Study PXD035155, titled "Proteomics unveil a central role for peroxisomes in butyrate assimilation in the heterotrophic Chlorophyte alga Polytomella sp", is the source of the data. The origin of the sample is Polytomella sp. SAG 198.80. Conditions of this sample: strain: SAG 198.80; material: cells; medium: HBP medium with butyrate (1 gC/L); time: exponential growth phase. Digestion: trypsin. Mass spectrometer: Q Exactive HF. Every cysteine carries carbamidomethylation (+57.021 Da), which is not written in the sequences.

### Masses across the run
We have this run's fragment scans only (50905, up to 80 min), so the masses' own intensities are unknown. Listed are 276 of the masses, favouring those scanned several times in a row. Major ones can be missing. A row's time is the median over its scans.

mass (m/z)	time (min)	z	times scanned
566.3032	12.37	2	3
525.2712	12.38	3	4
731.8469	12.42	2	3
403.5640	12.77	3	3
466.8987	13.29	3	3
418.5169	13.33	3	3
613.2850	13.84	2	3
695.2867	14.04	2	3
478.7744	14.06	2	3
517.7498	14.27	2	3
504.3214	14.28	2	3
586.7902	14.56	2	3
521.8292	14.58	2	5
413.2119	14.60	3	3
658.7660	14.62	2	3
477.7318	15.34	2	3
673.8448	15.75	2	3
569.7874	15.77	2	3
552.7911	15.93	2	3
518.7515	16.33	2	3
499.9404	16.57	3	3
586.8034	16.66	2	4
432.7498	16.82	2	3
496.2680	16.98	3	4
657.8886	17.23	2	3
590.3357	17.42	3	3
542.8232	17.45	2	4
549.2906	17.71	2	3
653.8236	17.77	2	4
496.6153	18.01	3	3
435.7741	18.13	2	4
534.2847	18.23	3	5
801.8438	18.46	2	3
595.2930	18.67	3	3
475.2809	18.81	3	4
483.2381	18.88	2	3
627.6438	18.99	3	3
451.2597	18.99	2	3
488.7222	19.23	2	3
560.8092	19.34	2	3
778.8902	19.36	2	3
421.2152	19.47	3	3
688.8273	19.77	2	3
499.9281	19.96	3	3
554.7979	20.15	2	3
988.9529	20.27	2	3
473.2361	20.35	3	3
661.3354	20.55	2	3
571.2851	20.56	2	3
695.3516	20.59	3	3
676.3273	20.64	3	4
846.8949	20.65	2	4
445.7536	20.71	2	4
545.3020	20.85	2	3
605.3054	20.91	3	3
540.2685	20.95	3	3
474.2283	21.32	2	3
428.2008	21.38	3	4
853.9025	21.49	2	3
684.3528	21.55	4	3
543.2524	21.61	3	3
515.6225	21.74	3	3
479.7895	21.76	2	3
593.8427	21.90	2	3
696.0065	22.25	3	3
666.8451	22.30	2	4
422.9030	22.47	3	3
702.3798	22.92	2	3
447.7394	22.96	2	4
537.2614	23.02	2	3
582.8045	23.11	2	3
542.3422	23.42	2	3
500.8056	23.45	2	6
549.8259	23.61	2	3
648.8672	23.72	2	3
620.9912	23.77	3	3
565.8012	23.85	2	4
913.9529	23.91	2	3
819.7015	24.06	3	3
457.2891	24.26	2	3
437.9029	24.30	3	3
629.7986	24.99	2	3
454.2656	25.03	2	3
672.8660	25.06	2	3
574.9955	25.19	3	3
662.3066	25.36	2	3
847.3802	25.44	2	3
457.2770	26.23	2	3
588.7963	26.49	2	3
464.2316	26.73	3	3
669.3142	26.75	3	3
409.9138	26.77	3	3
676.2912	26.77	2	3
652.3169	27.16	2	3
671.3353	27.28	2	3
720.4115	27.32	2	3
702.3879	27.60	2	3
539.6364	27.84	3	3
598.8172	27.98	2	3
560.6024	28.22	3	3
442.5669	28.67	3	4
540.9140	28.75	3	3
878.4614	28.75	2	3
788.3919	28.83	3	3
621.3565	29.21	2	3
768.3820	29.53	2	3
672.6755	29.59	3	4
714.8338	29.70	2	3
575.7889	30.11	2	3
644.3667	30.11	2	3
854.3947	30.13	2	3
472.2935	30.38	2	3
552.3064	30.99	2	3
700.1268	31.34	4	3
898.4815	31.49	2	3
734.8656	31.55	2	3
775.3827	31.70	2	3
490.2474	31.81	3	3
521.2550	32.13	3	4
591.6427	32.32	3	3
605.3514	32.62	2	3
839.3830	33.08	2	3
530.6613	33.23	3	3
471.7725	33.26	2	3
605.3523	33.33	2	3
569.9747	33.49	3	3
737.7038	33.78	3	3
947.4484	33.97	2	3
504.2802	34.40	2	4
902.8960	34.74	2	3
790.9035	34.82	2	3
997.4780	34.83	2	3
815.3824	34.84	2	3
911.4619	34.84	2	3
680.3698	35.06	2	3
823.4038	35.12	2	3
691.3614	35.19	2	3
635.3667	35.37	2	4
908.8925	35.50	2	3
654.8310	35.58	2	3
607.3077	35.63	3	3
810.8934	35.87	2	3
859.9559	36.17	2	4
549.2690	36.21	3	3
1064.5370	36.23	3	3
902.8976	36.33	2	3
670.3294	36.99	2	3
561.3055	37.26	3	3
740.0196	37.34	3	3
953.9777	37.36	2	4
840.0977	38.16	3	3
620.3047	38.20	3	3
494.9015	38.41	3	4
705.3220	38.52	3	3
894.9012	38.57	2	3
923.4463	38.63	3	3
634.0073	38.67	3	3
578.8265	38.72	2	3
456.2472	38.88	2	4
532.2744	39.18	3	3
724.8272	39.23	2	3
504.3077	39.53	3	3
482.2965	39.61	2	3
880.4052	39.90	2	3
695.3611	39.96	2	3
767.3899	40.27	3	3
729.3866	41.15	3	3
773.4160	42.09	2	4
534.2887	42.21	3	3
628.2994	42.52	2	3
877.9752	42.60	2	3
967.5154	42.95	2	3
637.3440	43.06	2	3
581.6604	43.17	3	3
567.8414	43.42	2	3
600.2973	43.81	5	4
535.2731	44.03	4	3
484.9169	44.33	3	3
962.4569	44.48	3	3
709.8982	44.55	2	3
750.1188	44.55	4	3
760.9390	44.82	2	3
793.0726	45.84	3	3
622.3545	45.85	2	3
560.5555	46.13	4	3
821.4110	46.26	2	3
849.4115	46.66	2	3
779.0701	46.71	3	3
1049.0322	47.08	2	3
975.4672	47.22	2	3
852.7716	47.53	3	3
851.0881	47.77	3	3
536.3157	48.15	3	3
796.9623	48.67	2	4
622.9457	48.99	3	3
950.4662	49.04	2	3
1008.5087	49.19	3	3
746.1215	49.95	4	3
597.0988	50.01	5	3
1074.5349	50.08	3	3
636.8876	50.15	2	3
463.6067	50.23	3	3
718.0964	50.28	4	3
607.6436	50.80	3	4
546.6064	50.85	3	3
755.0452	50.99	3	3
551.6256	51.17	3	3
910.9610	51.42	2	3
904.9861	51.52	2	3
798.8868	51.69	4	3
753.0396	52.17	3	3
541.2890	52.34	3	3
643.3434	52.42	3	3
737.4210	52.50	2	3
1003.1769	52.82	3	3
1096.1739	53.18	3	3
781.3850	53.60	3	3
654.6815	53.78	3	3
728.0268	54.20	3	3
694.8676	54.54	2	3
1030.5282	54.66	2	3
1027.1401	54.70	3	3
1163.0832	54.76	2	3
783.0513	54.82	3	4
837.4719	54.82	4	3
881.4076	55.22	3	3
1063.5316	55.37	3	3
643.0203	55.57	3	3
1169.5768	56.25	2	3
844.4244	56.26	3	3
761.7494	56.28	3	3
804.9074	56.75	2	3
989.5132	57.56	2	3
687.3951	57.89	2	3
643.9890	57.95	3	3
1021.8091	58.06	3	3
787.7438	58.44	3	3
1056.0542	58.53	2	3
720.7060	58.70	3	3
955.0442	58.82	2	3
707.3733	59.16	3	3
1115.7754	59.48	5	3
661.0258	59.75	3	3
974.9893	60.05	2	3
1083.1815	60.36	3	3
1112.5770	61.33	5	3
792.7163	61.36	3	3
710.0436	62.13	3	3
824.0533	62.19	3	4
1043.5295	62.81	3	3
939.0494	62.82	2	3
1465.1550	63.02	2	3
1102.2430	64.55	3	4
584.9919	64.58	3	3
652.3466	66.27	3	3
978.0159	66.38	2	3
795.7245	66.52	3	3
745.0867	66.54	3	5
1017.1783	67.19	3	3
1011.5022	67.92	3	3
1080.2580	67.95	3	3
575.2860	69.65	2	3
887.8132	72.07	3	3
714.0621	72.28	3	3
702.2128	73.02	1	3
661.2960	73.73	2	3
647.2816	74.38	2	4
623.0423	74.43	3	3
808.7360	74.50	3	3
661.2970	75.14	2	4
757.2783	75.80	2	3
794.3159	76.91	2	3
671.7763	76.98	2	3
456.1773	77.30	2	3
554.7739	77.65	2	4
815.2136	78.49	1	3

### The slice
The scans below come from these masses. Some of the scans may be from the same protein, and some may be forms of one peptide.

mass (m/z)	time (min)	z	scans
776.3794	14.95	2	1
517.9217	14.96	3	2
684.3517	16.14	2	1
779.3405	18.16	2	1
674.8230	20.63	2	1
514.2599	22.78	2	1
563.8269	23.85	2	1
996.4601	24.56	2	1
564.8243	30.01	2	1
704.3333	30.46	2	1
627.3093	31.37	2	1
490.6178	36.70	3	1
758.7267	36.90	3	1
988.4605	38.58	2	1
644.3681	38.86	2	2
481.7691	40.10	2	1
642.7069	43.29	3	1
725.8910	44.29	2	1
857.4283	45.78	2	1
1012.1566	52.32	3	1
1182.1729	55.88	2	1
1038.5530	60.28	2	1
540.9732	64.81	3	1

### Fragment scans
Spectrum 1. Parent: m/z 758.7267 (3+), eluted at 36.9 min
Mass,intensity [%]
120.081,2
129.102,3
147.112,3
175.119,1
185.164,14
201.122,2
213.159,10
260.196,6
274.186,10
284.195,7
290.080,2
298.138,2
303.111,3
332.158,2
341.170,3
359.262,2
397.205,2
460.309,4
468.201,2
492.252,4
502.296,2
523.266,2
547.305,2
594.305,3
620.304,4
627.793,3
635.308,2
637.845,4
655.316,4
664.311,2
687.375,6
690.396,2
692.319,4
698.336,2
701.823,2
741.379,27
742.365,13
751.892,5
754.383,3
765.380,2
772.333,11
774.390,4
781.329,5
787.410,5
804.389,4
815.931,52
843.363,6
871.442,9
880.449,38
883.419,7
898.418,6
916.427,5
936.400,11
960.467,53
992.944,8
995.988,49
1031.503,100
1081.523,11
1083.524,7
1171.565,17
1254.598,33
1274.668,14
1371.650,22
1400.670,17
Leading candidate: LVAACEGAEVAERVETETVIK
Match probability: 0.99
Protein: Uncharacterized protein (PPAR00522_LOCUS3456, A0A7S0UNC4, Polytomella parva)
Interpreted peaks:
- 147.112: y1
- 260.196: y2
- 359.262: y3
- 460.309: y4
- 690.396: y6
- 1274.668: y11
- 637.845: y11²⁺
- 687.375: y12²⁺
- 751.892: y13²⁺
- 787.410: y14²⁺
- 815.931: y15²⁺
- 880.449: y16²⁺
- 960.467: y17²⁺
- 995.988: y18²⁺
- 1031.503: y19²⁺
- 213.159: b2
- 284.195: b3
- 129.102: y1-H2O
- 871.442: y16-H2O²⁺
- 185.164: a2
- 201.122: int(TV)
- 290.080: int(CE)
- 303.111: int(AAC)
Looks chimeric with: FLGNSLEVYPYGR (2+), giving y1 175.119, y4 492.252, y5 655.316, y6 754.383, y7 883.419, y11 1254.598

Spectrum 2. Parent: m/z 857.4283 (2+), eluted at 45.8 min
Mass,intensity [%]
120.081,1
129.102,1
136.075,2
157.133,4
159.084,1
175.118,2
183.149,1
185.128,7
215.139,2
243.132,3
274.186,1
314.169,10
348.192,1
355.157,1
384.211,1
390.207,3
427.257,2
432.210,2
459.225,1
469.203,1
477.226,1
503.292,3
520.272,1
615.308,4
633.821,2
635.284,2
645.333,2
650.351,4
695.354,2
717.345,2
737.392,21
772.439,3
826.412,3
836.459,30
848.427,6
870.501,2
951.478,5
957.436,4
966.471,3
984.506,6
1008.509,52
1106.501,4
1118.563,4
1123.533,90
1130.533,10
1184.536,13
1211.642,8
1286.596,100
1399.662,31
Leading candidate: unknown
A peptide near this m/z would explain some peaks: ALELYDGDVSFLTNR (2+), giving y1 175.118, b2 185.128, b3 314.169, y3 390.207, b4 427.257, y4 503.292, y6 737.392, y7 836.459, y9 1008.509, y10 1123.533, y11 1286.596

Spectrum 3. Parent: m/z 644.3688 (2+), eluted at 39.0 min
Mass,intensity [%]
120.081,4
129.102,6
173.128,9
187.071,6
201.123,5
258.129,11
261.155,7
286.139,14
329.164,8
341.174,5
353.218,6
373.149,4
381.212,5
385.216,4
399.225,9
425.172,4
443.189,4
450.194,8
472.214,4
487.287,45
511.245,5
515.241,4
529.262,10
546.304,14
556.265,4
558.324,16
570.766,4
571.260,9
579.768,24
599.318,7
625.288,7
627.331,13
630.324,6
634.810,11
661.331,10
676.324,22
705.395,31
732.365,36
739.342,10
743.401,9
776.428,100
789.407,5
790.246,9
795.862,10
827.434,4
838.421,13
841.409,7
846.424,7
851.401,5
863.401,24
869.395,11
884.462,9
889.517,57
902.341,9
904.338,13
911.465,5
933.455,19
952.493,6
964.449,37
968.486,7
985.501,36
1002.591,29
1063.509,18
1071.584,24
Leading candidate: EGVLIAFAPSGVK
Match probability: 0.99
Protein: TNase-like domain-containing protein (PPAR00522_LOCUS2987, A0A7S0YB08, Polytomella parva)
Interpreted peaks:
- 487.287: y5
- 558.324: y6
- 705.395: y7
- 776.428: y8
- 889.517: y9
- 1002.591: y10
- 187.071: b2
- 286.139: b3
- 399.225: b4
- 129.102: y1-H2O
- 381.212: b4-H2O
- 120.081: F immonium

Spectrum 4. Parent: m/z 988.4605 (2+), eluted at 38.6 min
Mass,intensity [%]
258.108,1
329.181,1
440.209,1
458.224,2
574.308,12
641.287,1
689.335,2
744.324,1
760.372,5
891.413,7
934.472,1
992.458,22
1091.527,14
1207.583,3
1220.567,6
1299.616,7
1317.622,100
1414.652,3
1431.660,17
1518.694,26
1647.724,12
Leading candidate: SLQESNPEVTMADWVNR
Match probability: 0.99
Protein: Uncharacterized protein (PPAR00522_LOCUS3456, A0A7S0UNC4, Polytomella parva)
Interpreted peaks:
- 574.308: y4
- 689.335: y5
- 760.372: y6
- 891.413: y7
- 992.458: y8
- 1091.527: y9
- 1220.567: y10
- 1317.622: y11
- 1431.660: y12
- 1518.694: y13
- 1647.724: y14
- 329.181: b3
- 458.224: b4
- 1299.616: y11-H2O
- 440.209: b4-H2O
- 641.287: b6-H2O
- 258.108: int(QE)

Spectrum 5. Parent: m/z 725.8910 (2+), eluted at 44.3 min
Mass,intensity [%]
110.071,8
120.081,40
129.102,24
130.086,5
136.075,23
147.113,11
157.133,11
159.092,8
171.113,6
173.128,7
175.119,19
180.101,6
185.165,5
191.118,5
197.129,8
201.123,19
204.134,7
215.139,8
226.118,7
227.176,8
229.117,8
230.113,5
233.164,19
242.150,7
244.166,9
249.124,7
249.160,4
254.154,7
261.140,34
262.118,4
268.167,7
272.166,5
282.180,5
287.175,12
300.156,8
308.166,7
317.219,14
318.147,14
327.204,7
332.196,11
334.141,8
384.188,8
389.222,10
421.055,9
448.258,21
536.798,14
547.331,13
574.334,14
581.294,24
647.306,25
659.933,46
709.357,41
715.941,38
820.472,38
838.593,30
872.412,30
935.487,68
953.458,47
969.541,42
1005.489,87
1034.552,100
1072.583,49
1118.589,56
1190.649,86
Leading candidate: IM(ox)GVVDFVLSAQR
Match probability: 0.90
Protein: TNase-like domain-containing protein (PPAR00522_LOCUS2987, A0A7S0YB08, Polytomella parva)
Interpreted peaks:
- 175.119: y1
- 574.334: y5
- 820.472: y7
- 935.487: y8
- 1034.552: y9
- 1190.649: y11
- 318.147: b3
- 197.129: b2-CH4SO
- 120.081: F immonium

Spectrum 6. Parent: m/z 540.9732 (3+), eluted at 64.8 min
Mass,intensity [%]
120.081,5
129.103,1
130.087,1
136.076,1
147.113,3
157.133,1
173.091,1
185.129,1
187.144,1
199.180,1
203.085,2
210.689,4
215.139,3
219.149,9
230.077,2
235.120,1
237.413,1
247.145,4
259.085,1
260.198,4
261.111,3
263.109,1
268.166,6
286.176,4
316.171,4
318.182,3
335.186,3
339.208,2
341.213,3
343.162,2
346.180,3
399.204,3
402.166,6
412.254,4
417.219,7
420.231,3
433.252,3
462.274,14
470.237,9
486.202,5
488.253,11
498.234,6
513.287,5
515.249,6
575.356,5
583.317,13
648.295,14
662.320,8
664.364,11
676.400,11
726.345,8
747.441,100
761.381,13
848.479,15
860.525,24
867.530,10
Leading candidate: VFATDNLIATLMAIK
Match probability: 0.99
Protein: Eukaryotic translation initiation factor 3 subunit 7 (PPAR00522_LOCUS16816, A0A7S0YMD9, Polytomella parva)
Interpreted peaks:
- 147.113: y1
- 260.198: y2
- 462.274: y4
- 575.356: y5
- 676.400: y6
- 747.441: y7
- 860.525: y8
- 247.145: b2
- 318.182: b3
- 648.295: b6
- 761.381: b7
- 129.103: y1-H2O
- 130.087: y1-NH3
- 219.149: a2
- 157.133: int(IA-CO)
- 173.091: int(AT)
- 185.129: int(IA)
- 187.144: int(TL-CO)
- 203.085: int(MA)
- 215.139: int(TL)
- 230.077: int(DN)
- 268.166: int(IAT-H2O)
- 286.176: int(IAT)
- 316.171: int(LMA)
- 343.162: int(DNL)
- 346.180: int(TLM)
- 412.254: int(NLIA)
- 120.081: F immonium

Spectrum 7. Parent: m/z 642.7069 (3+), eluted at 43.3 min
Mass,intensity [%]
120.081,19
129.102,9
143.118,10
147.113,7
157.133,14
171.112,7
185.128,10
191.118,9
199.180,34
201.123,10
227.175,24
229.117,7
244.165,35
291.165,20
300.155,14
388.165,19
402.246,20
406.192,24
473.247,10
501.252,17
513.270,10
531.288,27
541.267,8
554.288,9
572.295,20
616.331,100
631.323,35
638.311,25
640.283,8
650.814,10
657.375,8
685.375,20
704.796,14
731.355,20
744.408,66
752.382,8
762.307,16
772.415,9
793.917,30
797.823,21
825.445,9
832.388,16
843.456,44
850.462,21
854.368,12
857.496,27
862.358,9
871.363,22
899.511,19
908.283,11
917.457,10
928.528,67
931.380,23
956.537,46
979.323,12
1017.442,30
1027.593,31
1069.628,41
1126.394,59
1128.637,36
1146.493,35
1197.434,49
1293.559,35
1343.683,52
Leading candidate: LLLSAGDKTVAILCNIPK
Match probability: 0.99
Protein: Uncharacterized protein (PPAR00522_LOCUS3456, A0A7S0UNC4, Polytomella parva)
Interpreted peaks:
- 147.113: y1
- 244.165: y2
- 631.323: y5
- 744.408: y6
- 857.496: y7
- 928.528: y8
- 1027.593: y9
- 1128.637: y10
- 793.917: y15²⁺
- 850.462: y16²⁺
- 227.175: b2
- 899.511: b9
- 1069.628: b11
- 129.102: y1-H2O
- 199.180: a2
- 388.165: int(LCN)
- 501.252: int(ILCN)

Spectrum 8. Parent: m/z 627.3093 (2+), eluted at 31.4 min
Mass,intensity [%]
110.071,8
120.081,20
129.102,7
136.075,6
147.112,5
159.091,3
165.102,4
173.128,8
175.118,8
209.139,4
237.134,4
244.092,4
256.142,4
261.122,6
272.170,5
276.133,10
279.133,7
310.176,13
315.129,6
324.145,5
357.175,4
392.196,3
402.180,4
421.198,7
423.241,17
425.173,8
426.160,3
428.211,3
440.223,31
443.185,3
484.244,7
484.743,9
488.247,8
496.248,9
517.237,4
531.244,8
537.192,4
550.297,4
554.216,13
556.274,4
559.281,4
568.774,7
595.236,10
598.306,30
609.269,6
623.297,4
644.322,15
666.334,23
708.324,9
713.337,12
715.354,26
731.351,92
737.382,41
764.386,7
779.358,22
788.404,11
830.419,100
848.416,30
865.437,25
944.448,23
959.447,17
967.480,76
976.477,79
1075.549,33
Leading candidate: (ac)-AFQQANELYK
Match probability: 0.99
Protein: CSN8/PSMD8/EIF3K domain-containing protein (PPAR00522_LOCUS17846, A0A6U0XYY1, Polytomella parva)
Interpreted peaks:
- 147.112: y1
- 310.176: y2
- 666.334: y5
- 737.382: y6
- 865.437: y7
- 261.122: b2
- 517.237: b4
- 944.448: b8
- 129.102: y1-H2O
- 848.416: y7-NH3
- 976.477: y8-NH3
- 488.247: y8-H2O²⁺
- 315.129: int(ANE)
- 357.175: int(NEL)
- 428.211: int(ANEL)
- 443.185: int(QANE)
- 120.081: F immonium
- 136.075: Y immonium

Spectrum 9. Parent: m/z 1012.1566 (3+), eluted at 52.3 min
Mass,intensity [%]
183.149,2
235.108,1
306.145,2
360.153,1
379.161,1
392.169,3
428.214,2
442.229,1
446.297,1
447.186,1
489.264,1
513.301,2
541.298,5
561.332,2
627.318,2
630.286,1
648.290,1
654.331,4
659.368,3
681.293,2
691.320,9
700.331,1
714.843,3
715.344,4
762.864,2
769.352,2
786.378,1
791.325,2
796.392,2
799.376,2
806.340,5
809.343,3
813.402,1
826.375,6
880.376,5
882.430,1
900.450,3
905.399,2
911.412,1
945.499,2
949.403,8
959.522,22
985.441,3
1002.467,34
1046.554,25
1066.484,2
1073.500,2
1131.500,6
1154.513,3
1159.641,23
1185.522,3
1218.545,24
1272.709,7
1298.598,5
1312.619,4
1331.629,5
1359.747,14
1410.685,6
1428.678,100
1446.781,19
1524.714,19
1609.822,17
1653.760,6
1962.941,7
Leading candidate: VAEQLPFDSFSQASVPISEPVDLADCGR
Match probability: 0.90
Protein: Eukaryotic translation initiation factor 3 subunit 7 (PPAR00522_LOCUS16816, A0A7S0YMD9, Polytomella parva)
Interpreted peaks:
- 392.169: y3
- 691.320: y6
- 806.340: y7
- 1002.467: y9
- 1131.500: y10
- 1218.545: y11
- 1331.629: y12
- 1428.678: y13
- 714.843: y13²⁺
- 428.214: b4
- 541.298: b5
- 900.450: b8
- 985.441: y9-NH3
- 1410.685: y13-H2O
- 799.376: y15-NH3²⁺
- 882.430: b8-H2O
- 513.301: a5
- 235.108: int(SF)
- 360.153: int(PFD)
- 442.229: int(AEQL)
- 447.186: int(PFDS)
- 681.293: int(PFDSFS)
- 715.344: y13²⁺ isotope

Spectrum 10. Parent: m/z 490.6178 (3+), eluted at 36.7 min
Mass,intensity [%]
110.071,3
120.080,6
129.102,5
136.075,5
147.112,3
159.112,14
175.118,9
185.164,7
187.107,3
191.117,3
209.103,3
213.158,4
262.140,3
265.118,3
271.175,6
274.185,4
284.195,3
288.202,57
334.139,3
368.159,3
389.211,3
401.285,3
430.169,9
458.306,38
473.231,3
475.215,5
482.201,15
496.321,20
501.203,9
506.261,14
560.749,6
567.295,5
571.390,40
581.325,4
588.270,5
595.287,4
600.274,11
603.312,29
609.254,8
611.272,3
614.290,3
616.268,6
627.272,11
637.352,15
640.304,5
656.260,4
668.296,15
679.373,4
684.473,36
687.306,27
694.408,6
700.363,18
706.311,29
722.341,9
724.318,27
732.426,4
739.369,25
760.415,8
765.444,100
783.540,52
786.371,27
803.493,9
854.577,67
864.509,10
Leading candidate: SVYEHAVILGIIR
Match probability: 0.99
Protein: CSN8/PSMD8/EIF3K domain-containing protein (PPAR00522_LOCUS17846, A0A6U0XYY1, Polytomella parva)
Interpreted peaks:
- 175.118: y1
- 288.202: y2
- 401.285: y3
- 458.306: y4
- 571.390: y5
- 684.473: y6
- 783.540: y7
- 854.577: y8
- 496.321: y9²⁺
- 187.107: b2
- 616.268: b5
- 687.306: b6
- 786.371: b7
- 271.175: y2-NH3
- 159.112: a2
- 588.270: a5
- 185.164: int(VI-CO)
- 209.103: int(HA)
- 213.158: int(VI)
- 284.195: int(AVI)
- 430.169: int(YEH)
- 501.203: int(YEHA)
- 110.071: H immonium
- 136.075: Y immonium

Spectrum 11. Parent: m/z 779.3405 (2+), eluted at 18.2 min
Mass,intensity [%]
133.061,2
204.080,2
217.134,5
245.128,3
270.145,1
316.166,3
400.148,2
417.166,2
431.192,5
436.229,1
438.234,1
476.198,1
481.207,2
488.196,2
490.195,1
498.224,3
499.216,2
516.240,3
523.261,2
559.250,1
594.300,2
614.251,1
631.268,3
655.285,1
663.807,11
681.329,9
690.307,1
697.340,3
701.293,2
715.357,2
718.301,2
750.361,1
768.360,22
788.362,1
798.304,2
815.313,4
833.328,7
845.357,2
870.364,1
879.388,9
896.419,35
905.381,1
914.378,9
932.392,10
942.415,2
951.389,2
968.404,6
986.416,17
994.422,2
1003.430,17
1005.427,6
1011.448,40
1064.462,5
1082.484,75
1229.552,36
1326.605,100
Leading candidate: ACPFADQSSASGGFR
Match probability: 0.99
Protein: Eukaryotic translation initiation factor 3 subunit 7 (PPAR00522_LOCUS16816, A0A7S0YMD9, Polytomella parva)
Interpreted peaks:
- 436.229: y4
- 523.261: y5
- 594.300: y6
- 681.329: y7
- 768.360: y8
- 896.419: y9
- 1011.448: y10
- 1082.484: y11
- 1229.552: y12
- 1326.605: y13
- 663.807: y13²⁺
- 476.198: b4
- 879.388: y9-NH3
- 994.422: y10-NH3
- 204.080: a2
- 217.134: int(PF-CO)
- 245.128: int(PF)
- 316.166: int(PFA)
- 431.192: int(PFAD)
- 559.250: int(PFADQ)

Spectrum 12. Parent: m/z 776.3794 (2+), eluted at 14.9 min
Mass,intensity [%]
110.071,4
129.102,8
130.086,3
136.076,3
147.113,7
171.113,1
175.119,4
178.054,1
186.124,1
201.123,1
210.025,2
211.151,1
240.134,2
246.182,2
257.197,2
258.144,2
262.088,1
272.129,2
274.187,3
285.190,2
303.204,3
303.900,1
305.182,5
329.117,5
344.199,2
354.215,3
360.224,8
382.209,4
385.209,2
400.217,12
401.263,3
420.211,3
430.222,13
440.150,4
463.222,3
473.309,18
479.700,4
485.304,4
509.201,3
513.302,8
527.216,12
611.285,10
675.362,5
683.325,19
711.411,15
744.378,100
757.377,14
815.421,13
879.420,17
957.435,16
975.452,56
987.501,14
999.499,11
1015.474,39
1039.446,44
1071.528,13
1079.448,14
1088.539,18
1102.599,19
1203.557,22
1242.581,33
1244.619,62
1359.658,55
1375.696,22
Leading candidate: KGVDICGM(ox)SDLGGVK
Match probability: 0.99
Protein: Uncharacterized protein (PPAR00522_LOCUS3456, A0A7S0UNC4, Polytomella parva)
Interpreted peaks:
- 147.113: y1
- 246.182: y2
- 303.204: y3
- 360.224: y4
- 473.309: y5
- 675.362: y7
- 879.420: y9
- 1039.446: y10
- 186.124: b2
- 285.190: b3
- 400.217: b4
- 513.302: b5
- 1079.448: b10
- 129.102: y1-H2O
- 130.086: y1-NH3
- 815.421: y9-CH4SO
- 975.452: y10-CH4SO
- 1088.539: y11-CH4SO
- 1359.658: y14-CH4SO
- 382.209: b4-H2O
- 1242.581: b13-CH4SO
- 257.197: a3
- 485.304: a5
- 744.378: prec-CH4SO²⁺
Looks chimeric with: GSLYERPVNIDSAK (2+), giving b3 258.144, y3 305.182, y4 420.211, b11 1244.619

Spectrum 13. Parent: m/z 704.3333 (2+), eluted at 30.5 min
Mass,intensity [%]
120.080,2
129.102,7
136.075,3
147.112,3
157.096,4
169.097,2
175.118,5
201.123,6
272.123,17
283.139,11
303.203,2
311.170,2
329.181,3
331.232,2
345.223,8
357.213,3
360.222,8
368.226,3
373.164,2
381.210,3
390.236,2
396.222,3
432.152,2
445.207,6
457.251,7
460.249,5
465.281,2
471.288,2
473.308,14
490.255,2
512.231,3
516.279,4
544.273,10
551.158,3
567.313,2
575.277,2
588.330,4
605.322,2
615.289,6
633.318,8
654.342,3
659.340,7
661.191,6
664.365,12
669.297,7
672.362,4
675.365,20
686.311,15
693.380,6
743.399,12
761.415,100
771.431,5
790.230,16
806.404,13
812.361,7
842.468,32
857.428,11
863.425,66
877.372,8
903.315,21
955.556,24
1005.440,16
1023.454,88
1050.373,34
Against scan 12, this peptide measures about 144.09 Da lighter. The peaks in common include that scan's y1, y3, y4, y5 and y7.
Leading candidate: GVDICGMSDLGGVK
Match probability: 0.99
Protein: Uncharacterized protein (PPAR00522_LOCUS3456, A0A7S0UNC4, Polytomella parva)
Interpreted peaks:
- 147.112: y1
- 303.203: y3
- 360.222: y4
- 473.308: y5
- 588.330: y6
- 675.365: y7
- 806.404: y8
- 863.425: y9
- 1023.454: y10
- 512.231: y10²⁺
- 157.096: b2
- 272.123: b3
- 329.181: y7-H2O²⁺
- 1005.440: y10-H2O
- 129.102: a2
Looks chimeric with: KSAALNSVAIPANIPPSYVAK (3+), giving b5 471.288, y5 567.313, y6 664.365, b7 672.362, y7 761.415, b8 771.431, b9 842.468, b10 955.556

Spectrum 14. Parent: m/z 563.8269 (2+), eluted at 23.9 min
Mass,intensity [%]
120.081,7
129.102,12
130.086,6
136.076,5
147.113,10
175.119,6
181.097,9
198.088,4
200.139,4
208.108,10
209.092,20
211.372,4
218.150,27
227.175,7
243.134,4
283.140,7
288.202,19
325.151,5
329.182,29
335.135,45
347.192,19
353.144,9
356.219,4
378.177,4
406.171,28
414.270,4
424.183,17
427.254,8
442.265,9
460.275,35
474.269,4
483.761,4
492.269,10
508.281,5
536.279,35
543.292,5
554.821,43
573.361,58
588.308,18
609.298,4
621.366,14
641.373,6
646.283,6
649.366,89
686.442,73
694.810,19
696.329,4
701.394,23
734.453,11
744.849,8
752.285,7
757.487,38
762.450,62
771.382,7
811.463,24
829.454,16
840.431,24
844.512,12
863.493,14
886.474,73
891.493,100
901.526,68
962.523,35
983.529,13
Leading candidate: QPGSALLLEAK
Match probability: 0.99
Protein: Eukaryotic translation initiation factor 3 subunit 7 (PPAR00522_LOCUS16816, A0A7S0YMD9, Polytomella parva)
Interpreted peaks:
- 147.113: y1
- 218.150: y2
- 347.192: y3
- 460.275: y4
- 573.361: y5
- 686.442: y6
- 757.487: y7
- 844.512: y8
- 901.526: y9
- 283.140: b3
- 129.102: y1-H2O
- 130.086: y1-NH3
- 200.139: y2-H2O
- 329.182: y3-H2O
- 442.265: y4-H2O
- 208.108: b2-H2O
- 209.092: b2-NH3
- 353.144: b4-NH3
- 424.183: b5-NH3
- 536.279: b6-H2O
- 649.366: b7-H2O
- 762.450: b8-H2O
- 891.493: b9-H2O
- 962.523: b10-H2O
- 554.821: prec-H2O²⁺
- 227.175: int(LL)
- 243.134: int(LE)
- 356.219: int(LLE)
- 427.254: int(LLEA)

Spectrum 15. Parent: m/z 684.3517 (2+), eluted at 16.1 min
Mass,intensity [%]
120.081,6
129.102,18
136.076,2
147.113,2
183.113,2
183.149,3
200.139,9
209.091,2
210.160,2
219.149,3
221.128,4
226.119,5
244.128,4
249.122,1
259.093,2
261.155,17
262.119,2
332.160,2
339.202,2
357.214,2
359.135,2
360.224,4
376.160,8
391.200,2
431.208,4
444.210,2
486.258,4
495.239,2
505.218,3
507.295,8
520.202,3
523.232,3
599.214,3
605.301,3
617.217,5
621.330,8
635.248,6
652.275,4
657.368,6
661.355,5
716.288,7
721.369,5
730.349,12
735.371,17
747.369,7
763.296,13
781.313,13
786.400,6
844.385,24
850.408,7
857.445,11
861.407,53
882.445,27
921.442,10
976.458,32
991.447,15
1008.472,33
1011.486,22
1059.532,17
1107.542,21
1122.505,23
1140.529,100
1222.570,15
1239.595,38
Leading candidate: KGEENHGGAKVNK
Match probability: 0.50
Protein: Uncharacterized protein (PPAR00522_LOCUS11683, A0A7S0UYG3, Polytomella parva), if the peptide is right
Interpreted peaks:
- 147.113: y1
- 261.155: y2
- 360.224: y3
- 1239.595: y12
- 444.210: b4
- 1008.472: b10
- 1107.542: b11
- 129.102: y1-H2O
- 244.128: y2-NH3
- 1222.570: y12-NH3
- 991.447: b10-NH3

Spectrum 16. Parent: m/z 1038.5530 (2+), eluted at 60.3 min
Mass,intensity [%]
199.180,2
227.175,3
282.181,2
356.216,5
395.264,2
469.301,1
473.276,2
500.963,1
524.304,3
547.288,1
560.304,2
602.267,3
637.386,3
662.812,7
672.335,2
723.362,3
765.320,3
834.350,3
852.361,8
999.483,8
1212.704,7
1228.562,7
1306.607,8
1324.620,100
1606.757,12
Leading candidate: LIELPALPPMFEYSPTQK via the M+2 peak
Match probability: 0.99
Protein: CSN8/PSMD8/EIF3K domain-containing protein (PPAR00522_LOCUS17846, A0A6U0XYY1, Polytomella parva)
Interpreted peaks:
- 473.276: y4
- 560.304: y5
- 723.362: y6
- 999.483: y8
- 1324.620: y11
- 662.812: y11²⁺
- 227.175: b2
- 356.216: b3
- 469.301: b4
- 637.386: b6
- 1306.607: y11-H2O
- 199.180: a2
- 282.181: int(LPA)
- 395.264: int(LPAL)
- 602.267: int(PPMFE)

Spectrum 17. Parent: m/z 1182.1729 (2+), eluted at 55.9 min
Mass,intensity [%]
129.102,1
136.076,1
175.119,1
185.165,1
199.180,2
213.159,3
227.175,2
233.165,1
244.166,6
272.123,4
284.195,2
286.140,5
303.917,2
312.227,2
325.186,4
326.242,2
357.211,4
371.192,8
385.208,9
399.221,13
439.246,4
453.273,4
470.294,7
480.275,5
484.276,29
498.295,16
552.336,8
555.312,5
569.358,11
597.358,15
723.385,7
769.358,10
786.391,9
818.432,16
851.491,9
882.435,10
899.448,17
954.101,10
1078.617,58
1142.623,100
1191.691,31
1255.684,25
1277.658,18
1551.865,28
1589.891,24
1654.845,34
Leading candidate: LLGDVVIANGGVLPNINSM(ox)LLPK
Match probability: 0.90
Protein: Histone H2A (PPAR00522_LOCUS13584, A0A7S0V360, Polytomella parva)
Interpreted peaks:
- 244.166: y2
- 818.432: y7
- 1142.623: y10
- 1255.684: y11
- 227.175: b2
- 284.195: b3
- 399.221: b4
- 498.295: b5
- 597.358: b6
- 129.102: y1-H2O
- 1078.617: y10-CH4SO
- 1589.891: y16-CH4SO
- 480.275: b5-H2O
- 199.180: a2
- 470.294: a5
- 272.123: int(GDV)
- 286.140: int(LGD)
- 312.227: int(VVI)
- 325.186: int(LPN)
- 371.192: int(GDVV)
- 385.208: int(LGDV)

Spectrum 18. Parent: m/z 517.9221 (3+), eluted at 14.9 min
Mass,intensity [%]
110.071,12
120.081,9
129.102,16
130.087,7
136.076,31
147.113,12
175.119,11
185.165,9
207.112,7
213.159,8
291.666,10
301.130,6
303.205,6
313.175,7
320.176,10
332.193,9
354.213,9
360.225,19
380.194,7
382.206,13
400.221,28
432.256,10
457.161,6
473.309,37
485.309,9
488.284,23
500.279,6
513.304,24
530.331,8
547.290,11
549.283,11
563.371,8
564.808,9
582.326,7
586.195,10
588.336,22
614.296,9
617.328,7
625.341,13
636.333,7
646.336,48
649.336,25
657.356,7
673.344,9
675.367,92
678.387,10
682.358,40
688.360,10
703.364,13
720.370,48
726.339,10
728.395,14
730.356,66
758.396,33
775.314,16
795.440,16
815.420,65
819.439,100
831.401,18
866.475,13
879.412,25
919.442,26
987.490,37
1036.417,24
Same neutral mass as scan 12, at another charge and at about the same time. Shared peaks include scan 12's b4, b5, y1, y3, y4, y5 and y7.
Leading candidate: KGVDICGM(ox)SDLGGVK
Match probability: 0.99
Protein: Uncharacterized protein (PPAR00522_LOCUS3456, A0A7S0UNC4, Polytomella parva)
Interpreted peaks:
- 147.113: y1
- 303.205: y3
- 360.225: y4
- 473.309: y5
- 588.336: y6
- 675.367: y7
- 400.221: b4
- 513.304: b5
- 730.356: b7
- 129.102: y1-H2O
- 130.087: y1-NH3
- 657.356: y7-H2O
- 382.206: b4-H2O
- 485.309: a5

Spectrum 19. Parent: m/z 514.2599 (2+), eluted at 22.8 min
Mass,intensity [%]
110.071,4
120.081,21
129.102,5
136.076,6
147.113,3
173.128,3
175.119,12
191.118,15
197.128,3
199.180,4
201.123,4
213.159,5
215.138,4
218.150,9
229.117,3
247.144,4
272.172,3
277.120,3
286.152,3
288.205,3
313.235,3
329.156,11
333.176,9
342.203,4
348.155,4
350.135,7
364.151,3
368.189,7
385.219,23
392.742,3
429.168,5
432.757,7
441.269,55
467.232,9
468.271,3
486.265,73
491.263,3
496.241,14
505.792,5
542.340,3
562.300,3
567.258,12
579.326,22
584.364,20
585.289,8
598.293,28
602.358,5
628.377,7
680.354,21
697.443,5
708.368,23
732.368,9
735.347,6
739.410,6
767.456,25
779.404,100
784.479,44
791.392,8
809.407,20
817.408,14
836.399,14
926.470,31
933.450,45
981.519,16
Leading candidate: AFEIAYDAK
Match probability: 0.99
Protein: CSN8/PSMD8/EIF3K domain-containing protein (PPAR00522_LOCUS17846, A0A6U0XYY1, Polytomella parva)
Interpreted peaks:
- 147.113: y1
- 218.150: y2
- 333.176: y3
- 496.241: y4
- 680.354: y6
- 809.407: y7
- 348.155: b3
- 129.102: y1-H2O
- 201.123: y2-NH3
- 791.392: y7-H2O
- 191.118: a2
- 120.081: F immonium
- 136.076: Y immonium

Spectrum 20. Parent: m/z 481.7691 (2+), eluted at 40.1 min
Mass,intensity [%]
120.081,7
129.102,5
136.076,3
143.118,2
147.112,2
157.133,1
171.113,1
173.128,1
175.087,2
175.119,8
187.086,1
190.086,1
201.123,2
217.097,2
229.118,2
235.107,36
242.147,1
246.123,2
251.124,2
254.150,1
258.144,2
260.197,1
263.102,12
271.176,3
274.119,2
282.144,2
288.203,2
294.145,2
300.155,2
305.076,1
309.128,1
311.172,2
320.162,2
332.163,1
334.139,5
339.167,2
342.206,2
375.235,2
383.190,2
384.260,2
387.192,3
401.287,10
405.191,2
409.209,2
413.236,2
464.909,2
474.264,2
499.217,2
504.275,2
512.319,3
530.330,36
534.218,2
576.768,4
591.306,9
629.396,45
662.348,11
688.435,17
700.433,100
Leading candidate: DFAVELLR
Match probability: 0.99
Protein: TNase-like domain-containing protein (PPAR00522_LOCUS2987, A0A7S0YB08, Polytomella parva)
Interpreted peaks:
- 175.119: y1
- 288.203: y2
- 401.287: y3
- 530.330: y4
- 629.396: y5
- 700.433: y6
- 263.102: b2
- 334.139: b3
- 271.176: y2-NH3
- 384.260: y3-NH3
- 512.319: y4-H2O
- 342.206: y6-NH3²⁺
- 235.107: a2
- 143.118: int(AV-CO)
- 171.113: int(AV)
- 201.123: int(VE-CO)
- 229.118: int(VE)
- 282.144: int(AVE-H2O)
- 300.155: int(AVE)
- 413.236: int(AVEL)
- 120.081: F immonium

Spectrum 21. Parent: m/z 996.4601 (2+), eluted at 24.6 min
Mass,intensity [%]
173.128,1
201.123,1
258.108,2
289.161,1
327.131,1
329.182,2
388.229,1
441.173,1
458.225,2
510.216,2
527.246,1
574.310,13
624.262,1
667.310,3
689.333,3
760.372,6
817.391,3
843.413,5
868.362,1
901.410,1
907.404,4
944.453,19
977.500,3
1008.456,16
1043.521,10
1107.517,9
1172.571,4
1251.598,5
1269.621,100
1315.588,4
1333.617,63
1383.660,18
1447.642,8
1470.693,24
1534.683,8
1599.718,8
Against scan 4, this peptide measures about 16.00 Da heavier. Shared peaks include that scan's b3, b4, y4, y5 and y6. Moved by the same mass: scan 4's y7 to 907.404, y8 to 1008.456, y9 to 1107.517, y11 to 1333.617, y12 to 1447.642.
Leading candidate: SLQESNPEVTM(ox)ADWVNR
Match probability: 0.99
Protein: Uncharacterized protein (PPAR00522_LOCUS3456, A0A7S0UNC4, Polytomella parva)
Interpreted peaks:
- 289.161: y2
- 388.229: y3
- 574.310: y4
- 689.333: y5
- 760.372: y6
- 907.404: y7
- 1008.456: y8
- 1107.517: y9
- 1333.617: y11
- 667.310: y11²⁺
- 1447.642: y12
- 1534.683: y13
- 201.123: b2
- 329.182: b3
- 458.225: b4
- 843.413: y7-CH4SO
- 944.453: y8-CH4SO
- 1043.521: y9-CH4SO
- 1172.571: y10-CH4SO
- 1269.621: y11-CH4SO
- 1315.588: y11-H2O
- 1383.660: y12-CH4SO
- 1470.693: y13-CH4SO
- 527.246: b5-H2O
- 868.362: b8-NH3
- 173.128: a2
- 258.108: int(QE)

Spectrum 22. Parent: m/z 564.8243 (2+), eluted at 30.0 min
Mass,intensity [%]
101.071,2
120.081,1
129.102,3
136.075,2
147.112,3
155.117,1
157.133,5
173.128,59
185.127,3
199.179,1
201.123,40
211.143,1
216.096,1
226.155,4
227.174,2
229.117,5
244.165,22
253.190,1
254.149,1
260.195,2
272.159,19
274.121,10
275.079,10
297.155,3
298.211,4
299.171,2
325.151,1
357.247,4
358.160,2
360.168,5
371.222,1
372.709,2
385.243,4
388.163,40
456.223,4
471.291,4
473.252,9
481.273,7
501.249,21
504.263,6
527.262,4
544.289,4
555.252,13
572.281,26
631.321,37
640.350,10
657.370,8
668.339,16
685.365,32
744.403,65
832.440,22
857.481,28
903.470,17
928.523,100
Against scan 7, this peptide measures about 797.46 Da lighter. The peaks in common include that scan's y1, y2, y5, y6, y7 and y8. Shifted by that mass: that scan's b11 to 272.159 (b3 here).
Leading candidate: TVAILCNIPK
Match probability: 0.99
Protein: Uncharacterized protein (PPAR00522_LOCUS3456, A0A7S0UNC4, Polytomella parva)
Interpreted peaks:
- 147.112: y1
- 244.165: y2
- 357.247: y3
- 471.291: y4
- 631.321: y5
- 744.403: y6
- 372.709: y6²⁺
- 857.481: y7
- 928.523: y8
- 201.123: b2
- 272.159: b3
- 385.243: b4
- 129.102: y1-H2O
- 226.155: y2-H2O
- 254.149: b3-H2O
- 640.350: b6-H2O
- 173.128: a2
- 157.133: int(AI-CO)
- 185.127: int(AI)
- 199.179: int(IL-CO)
- 211.143: int(IP)
- 227.174: int(IL)
- 274.121: int(LC)
- 275.079: int(CN)
- 298.211: int(AIL)
- 388.163: int(LCN)
- 501.249: int(ILCN)

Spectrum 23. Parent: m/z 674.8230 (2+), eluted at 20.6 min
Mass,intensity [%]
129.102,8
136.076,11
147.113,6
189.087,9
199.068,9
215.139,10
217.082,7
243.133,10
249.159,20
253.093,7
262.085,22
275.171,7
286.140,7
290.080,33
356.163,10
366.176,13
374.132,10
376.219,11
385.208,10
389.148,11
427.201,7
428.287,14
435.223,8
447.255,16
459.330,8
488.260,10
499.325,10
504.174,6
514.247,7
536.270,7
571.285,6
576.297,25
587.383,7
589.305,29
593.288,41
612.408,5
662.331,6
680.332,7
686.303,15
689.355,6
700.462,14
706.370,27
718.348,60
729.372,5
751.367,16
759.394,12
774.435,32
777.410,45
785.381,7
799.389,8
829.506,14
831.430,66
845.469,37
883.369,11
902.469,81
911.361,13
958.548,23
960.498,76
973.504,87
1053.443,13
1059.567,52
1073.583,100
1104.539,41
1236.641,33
Leading candidate: CEVDAVVEATAGK
Match probability: 0.99
Protein: Eukaryotic translation initiation factor 3 subunit 7 (PPAR00522_LOCUS16816, A0A7S0YMD9, Polytomella parva)
Interpreted peaks:
- 147.113: y1
- 275.171: y3
- 376.219: y4
- 447.255: y5
- 576.297: y6
- 774.435: y8
- 845.469: y9
- 960.498: y10
- 1059.567: y11
- 290.080: b2
- 389.148: b3
- 504.174: b4
- 129.102: y1-H2O
- 262.085: a2
- 286.140: int(VDA)
- 385.208: int(VDAV)

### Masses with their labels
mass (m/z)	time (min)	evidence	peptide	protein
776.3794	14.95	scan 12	KGVDICGM(ox)SDLGGVK	Uncharacterized protein (A0A7S0UNC4)
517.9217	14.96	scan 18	KGVDICGM(ox)SDLGGVK	Uncharacterized protein (A0A7S0UNC4)
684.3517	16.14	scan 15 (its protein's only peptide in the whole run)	KGEENHGGAKVNK (uncertain)	Uncharacterized protein (A0A7S0UYG3), if the peptide is right (rests on one peptide)
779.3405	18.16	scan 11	ACPFADQSSASGGFR	Eukaryotic translation initiation factor 3 subunit 7 (A0A7S0YMD9)
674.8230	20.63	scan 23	CEVDAVVEATAGK	Eukaryotic translation initiation factor 3 subunit 7 (A0A7S0YMD9)
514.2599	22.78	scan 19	AFEIAYDAK	CSN8/PSMD8/EIF3K domain-containing protein (A0A6U0XYY1)
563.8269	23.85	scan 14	QPGSALLLEAK	Eukaryotic translation initiation factor 3 subunit 7 (A0A7S0YMD9)
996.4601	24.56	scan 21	SLQESNPEVTM(ox)ADWVNR	Uncharacterized protein (A0A7S0UNC4)
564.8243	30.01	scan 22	TVAILCNIPK	Uncharacterized protein (A0A7S0UNC4)
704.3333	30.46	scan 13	GVDICGMSDLGGVK	Uncharacterized protein (A0A7S0UNC4)
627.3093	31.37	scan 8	(ac)-AFQQANELYK	CSN8/PSMD8/EIF3K domain-containing protein (A0A6U0XYY1)
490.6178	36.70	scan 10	SVYEHAVILGIIR	CSN8/PSMD8/EIF3K domain-containing protein (A0A6U0XYY1)
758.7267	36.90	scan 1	LVAACEGAEVAERVETETVIK	Uncharacterized protein (A0A7S0UNC4)
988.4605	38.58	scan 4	SLQESNPEVTMADWVNR	Uncharacterized protein (A0A7S0UNC4)
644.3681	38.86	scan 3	EGVLIAFAPSGVK	TNase-like domain-containing protein (A0A7S0YB08)
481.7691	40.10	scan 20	DFAVELLR	TNase-like domain-containing protein (A0A7S0YB08)
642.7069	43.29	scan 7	LLLSAGDKTVAILCNIPK	Uncharacterized protein (A0A7S0UNC4)
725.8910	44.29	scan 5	IM(ox)GVVDFVLSAQR	TNase-like domain-containing protein (A0A7S0YB08)
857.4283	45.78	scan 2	unknown	-
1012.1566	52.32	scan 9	VAEQLPFDSFSQASVPISEPVDLADCGR	Eukaryotic translation initiation factor 3 subunit 7 (A0A7S0YMD9)
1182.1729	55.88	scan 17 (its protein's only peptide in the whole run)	LLGDVVIANGGVLPNINSM(ox)LLPK	Histone H2A (A0A7S0V360) (rests on one peptide)
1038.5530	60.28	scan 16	LIELPALPPMFEYSPTQK via the M+2 peak	CSN8/PSMD8/EIF3K domain-containing protein (A0A6U0XYY1)
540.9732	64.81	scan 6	VFATDNLIATLMAIK	Eukaryotic translation initiation factor 3 subunit 7 (A0A7S0YMD9)

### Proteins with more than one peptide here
- Scans 1, 4, 7, 12, 13, 18, 21 and 22: 6 peptides of Uncharacterized protein (PPAR00522_LOCUS3456, A0A7S0UNC4, Polytomella parva). These scans cover residues 17-31 and 75-130 of its 184 residues.
- Scans 3, 5 and 20: 3 peptides of TNase-like domain-containing protein (PPAR00522_LOCUS2987, A0A7S0YB08, Polytomella parva). These scans cover residues 246-258, 266-278 and 359-366 of its 424 residues.
- Scans 6, 9, 11, 14 and 23: 5 peptides of Eukaryotic translation initiation factor 3 subunit 7 (PPAR00522_LOCUS16816, A0A7S0YMD9, Polytomella parva). These scans cover residues 154-181, 229-243, 325-339, 357-369 and 394-404 of its 526 residues.
- Scans 8, 10, 16 and 19: 4 peptides of CSN8/PSMD8/EIF3K domain-containing protein (PPAR00522_LOCUS17846, A0A6U0XYY1, Polytomella parva). These scans cover residues 2-20, 36-53 and 61-73 of its 271 residues.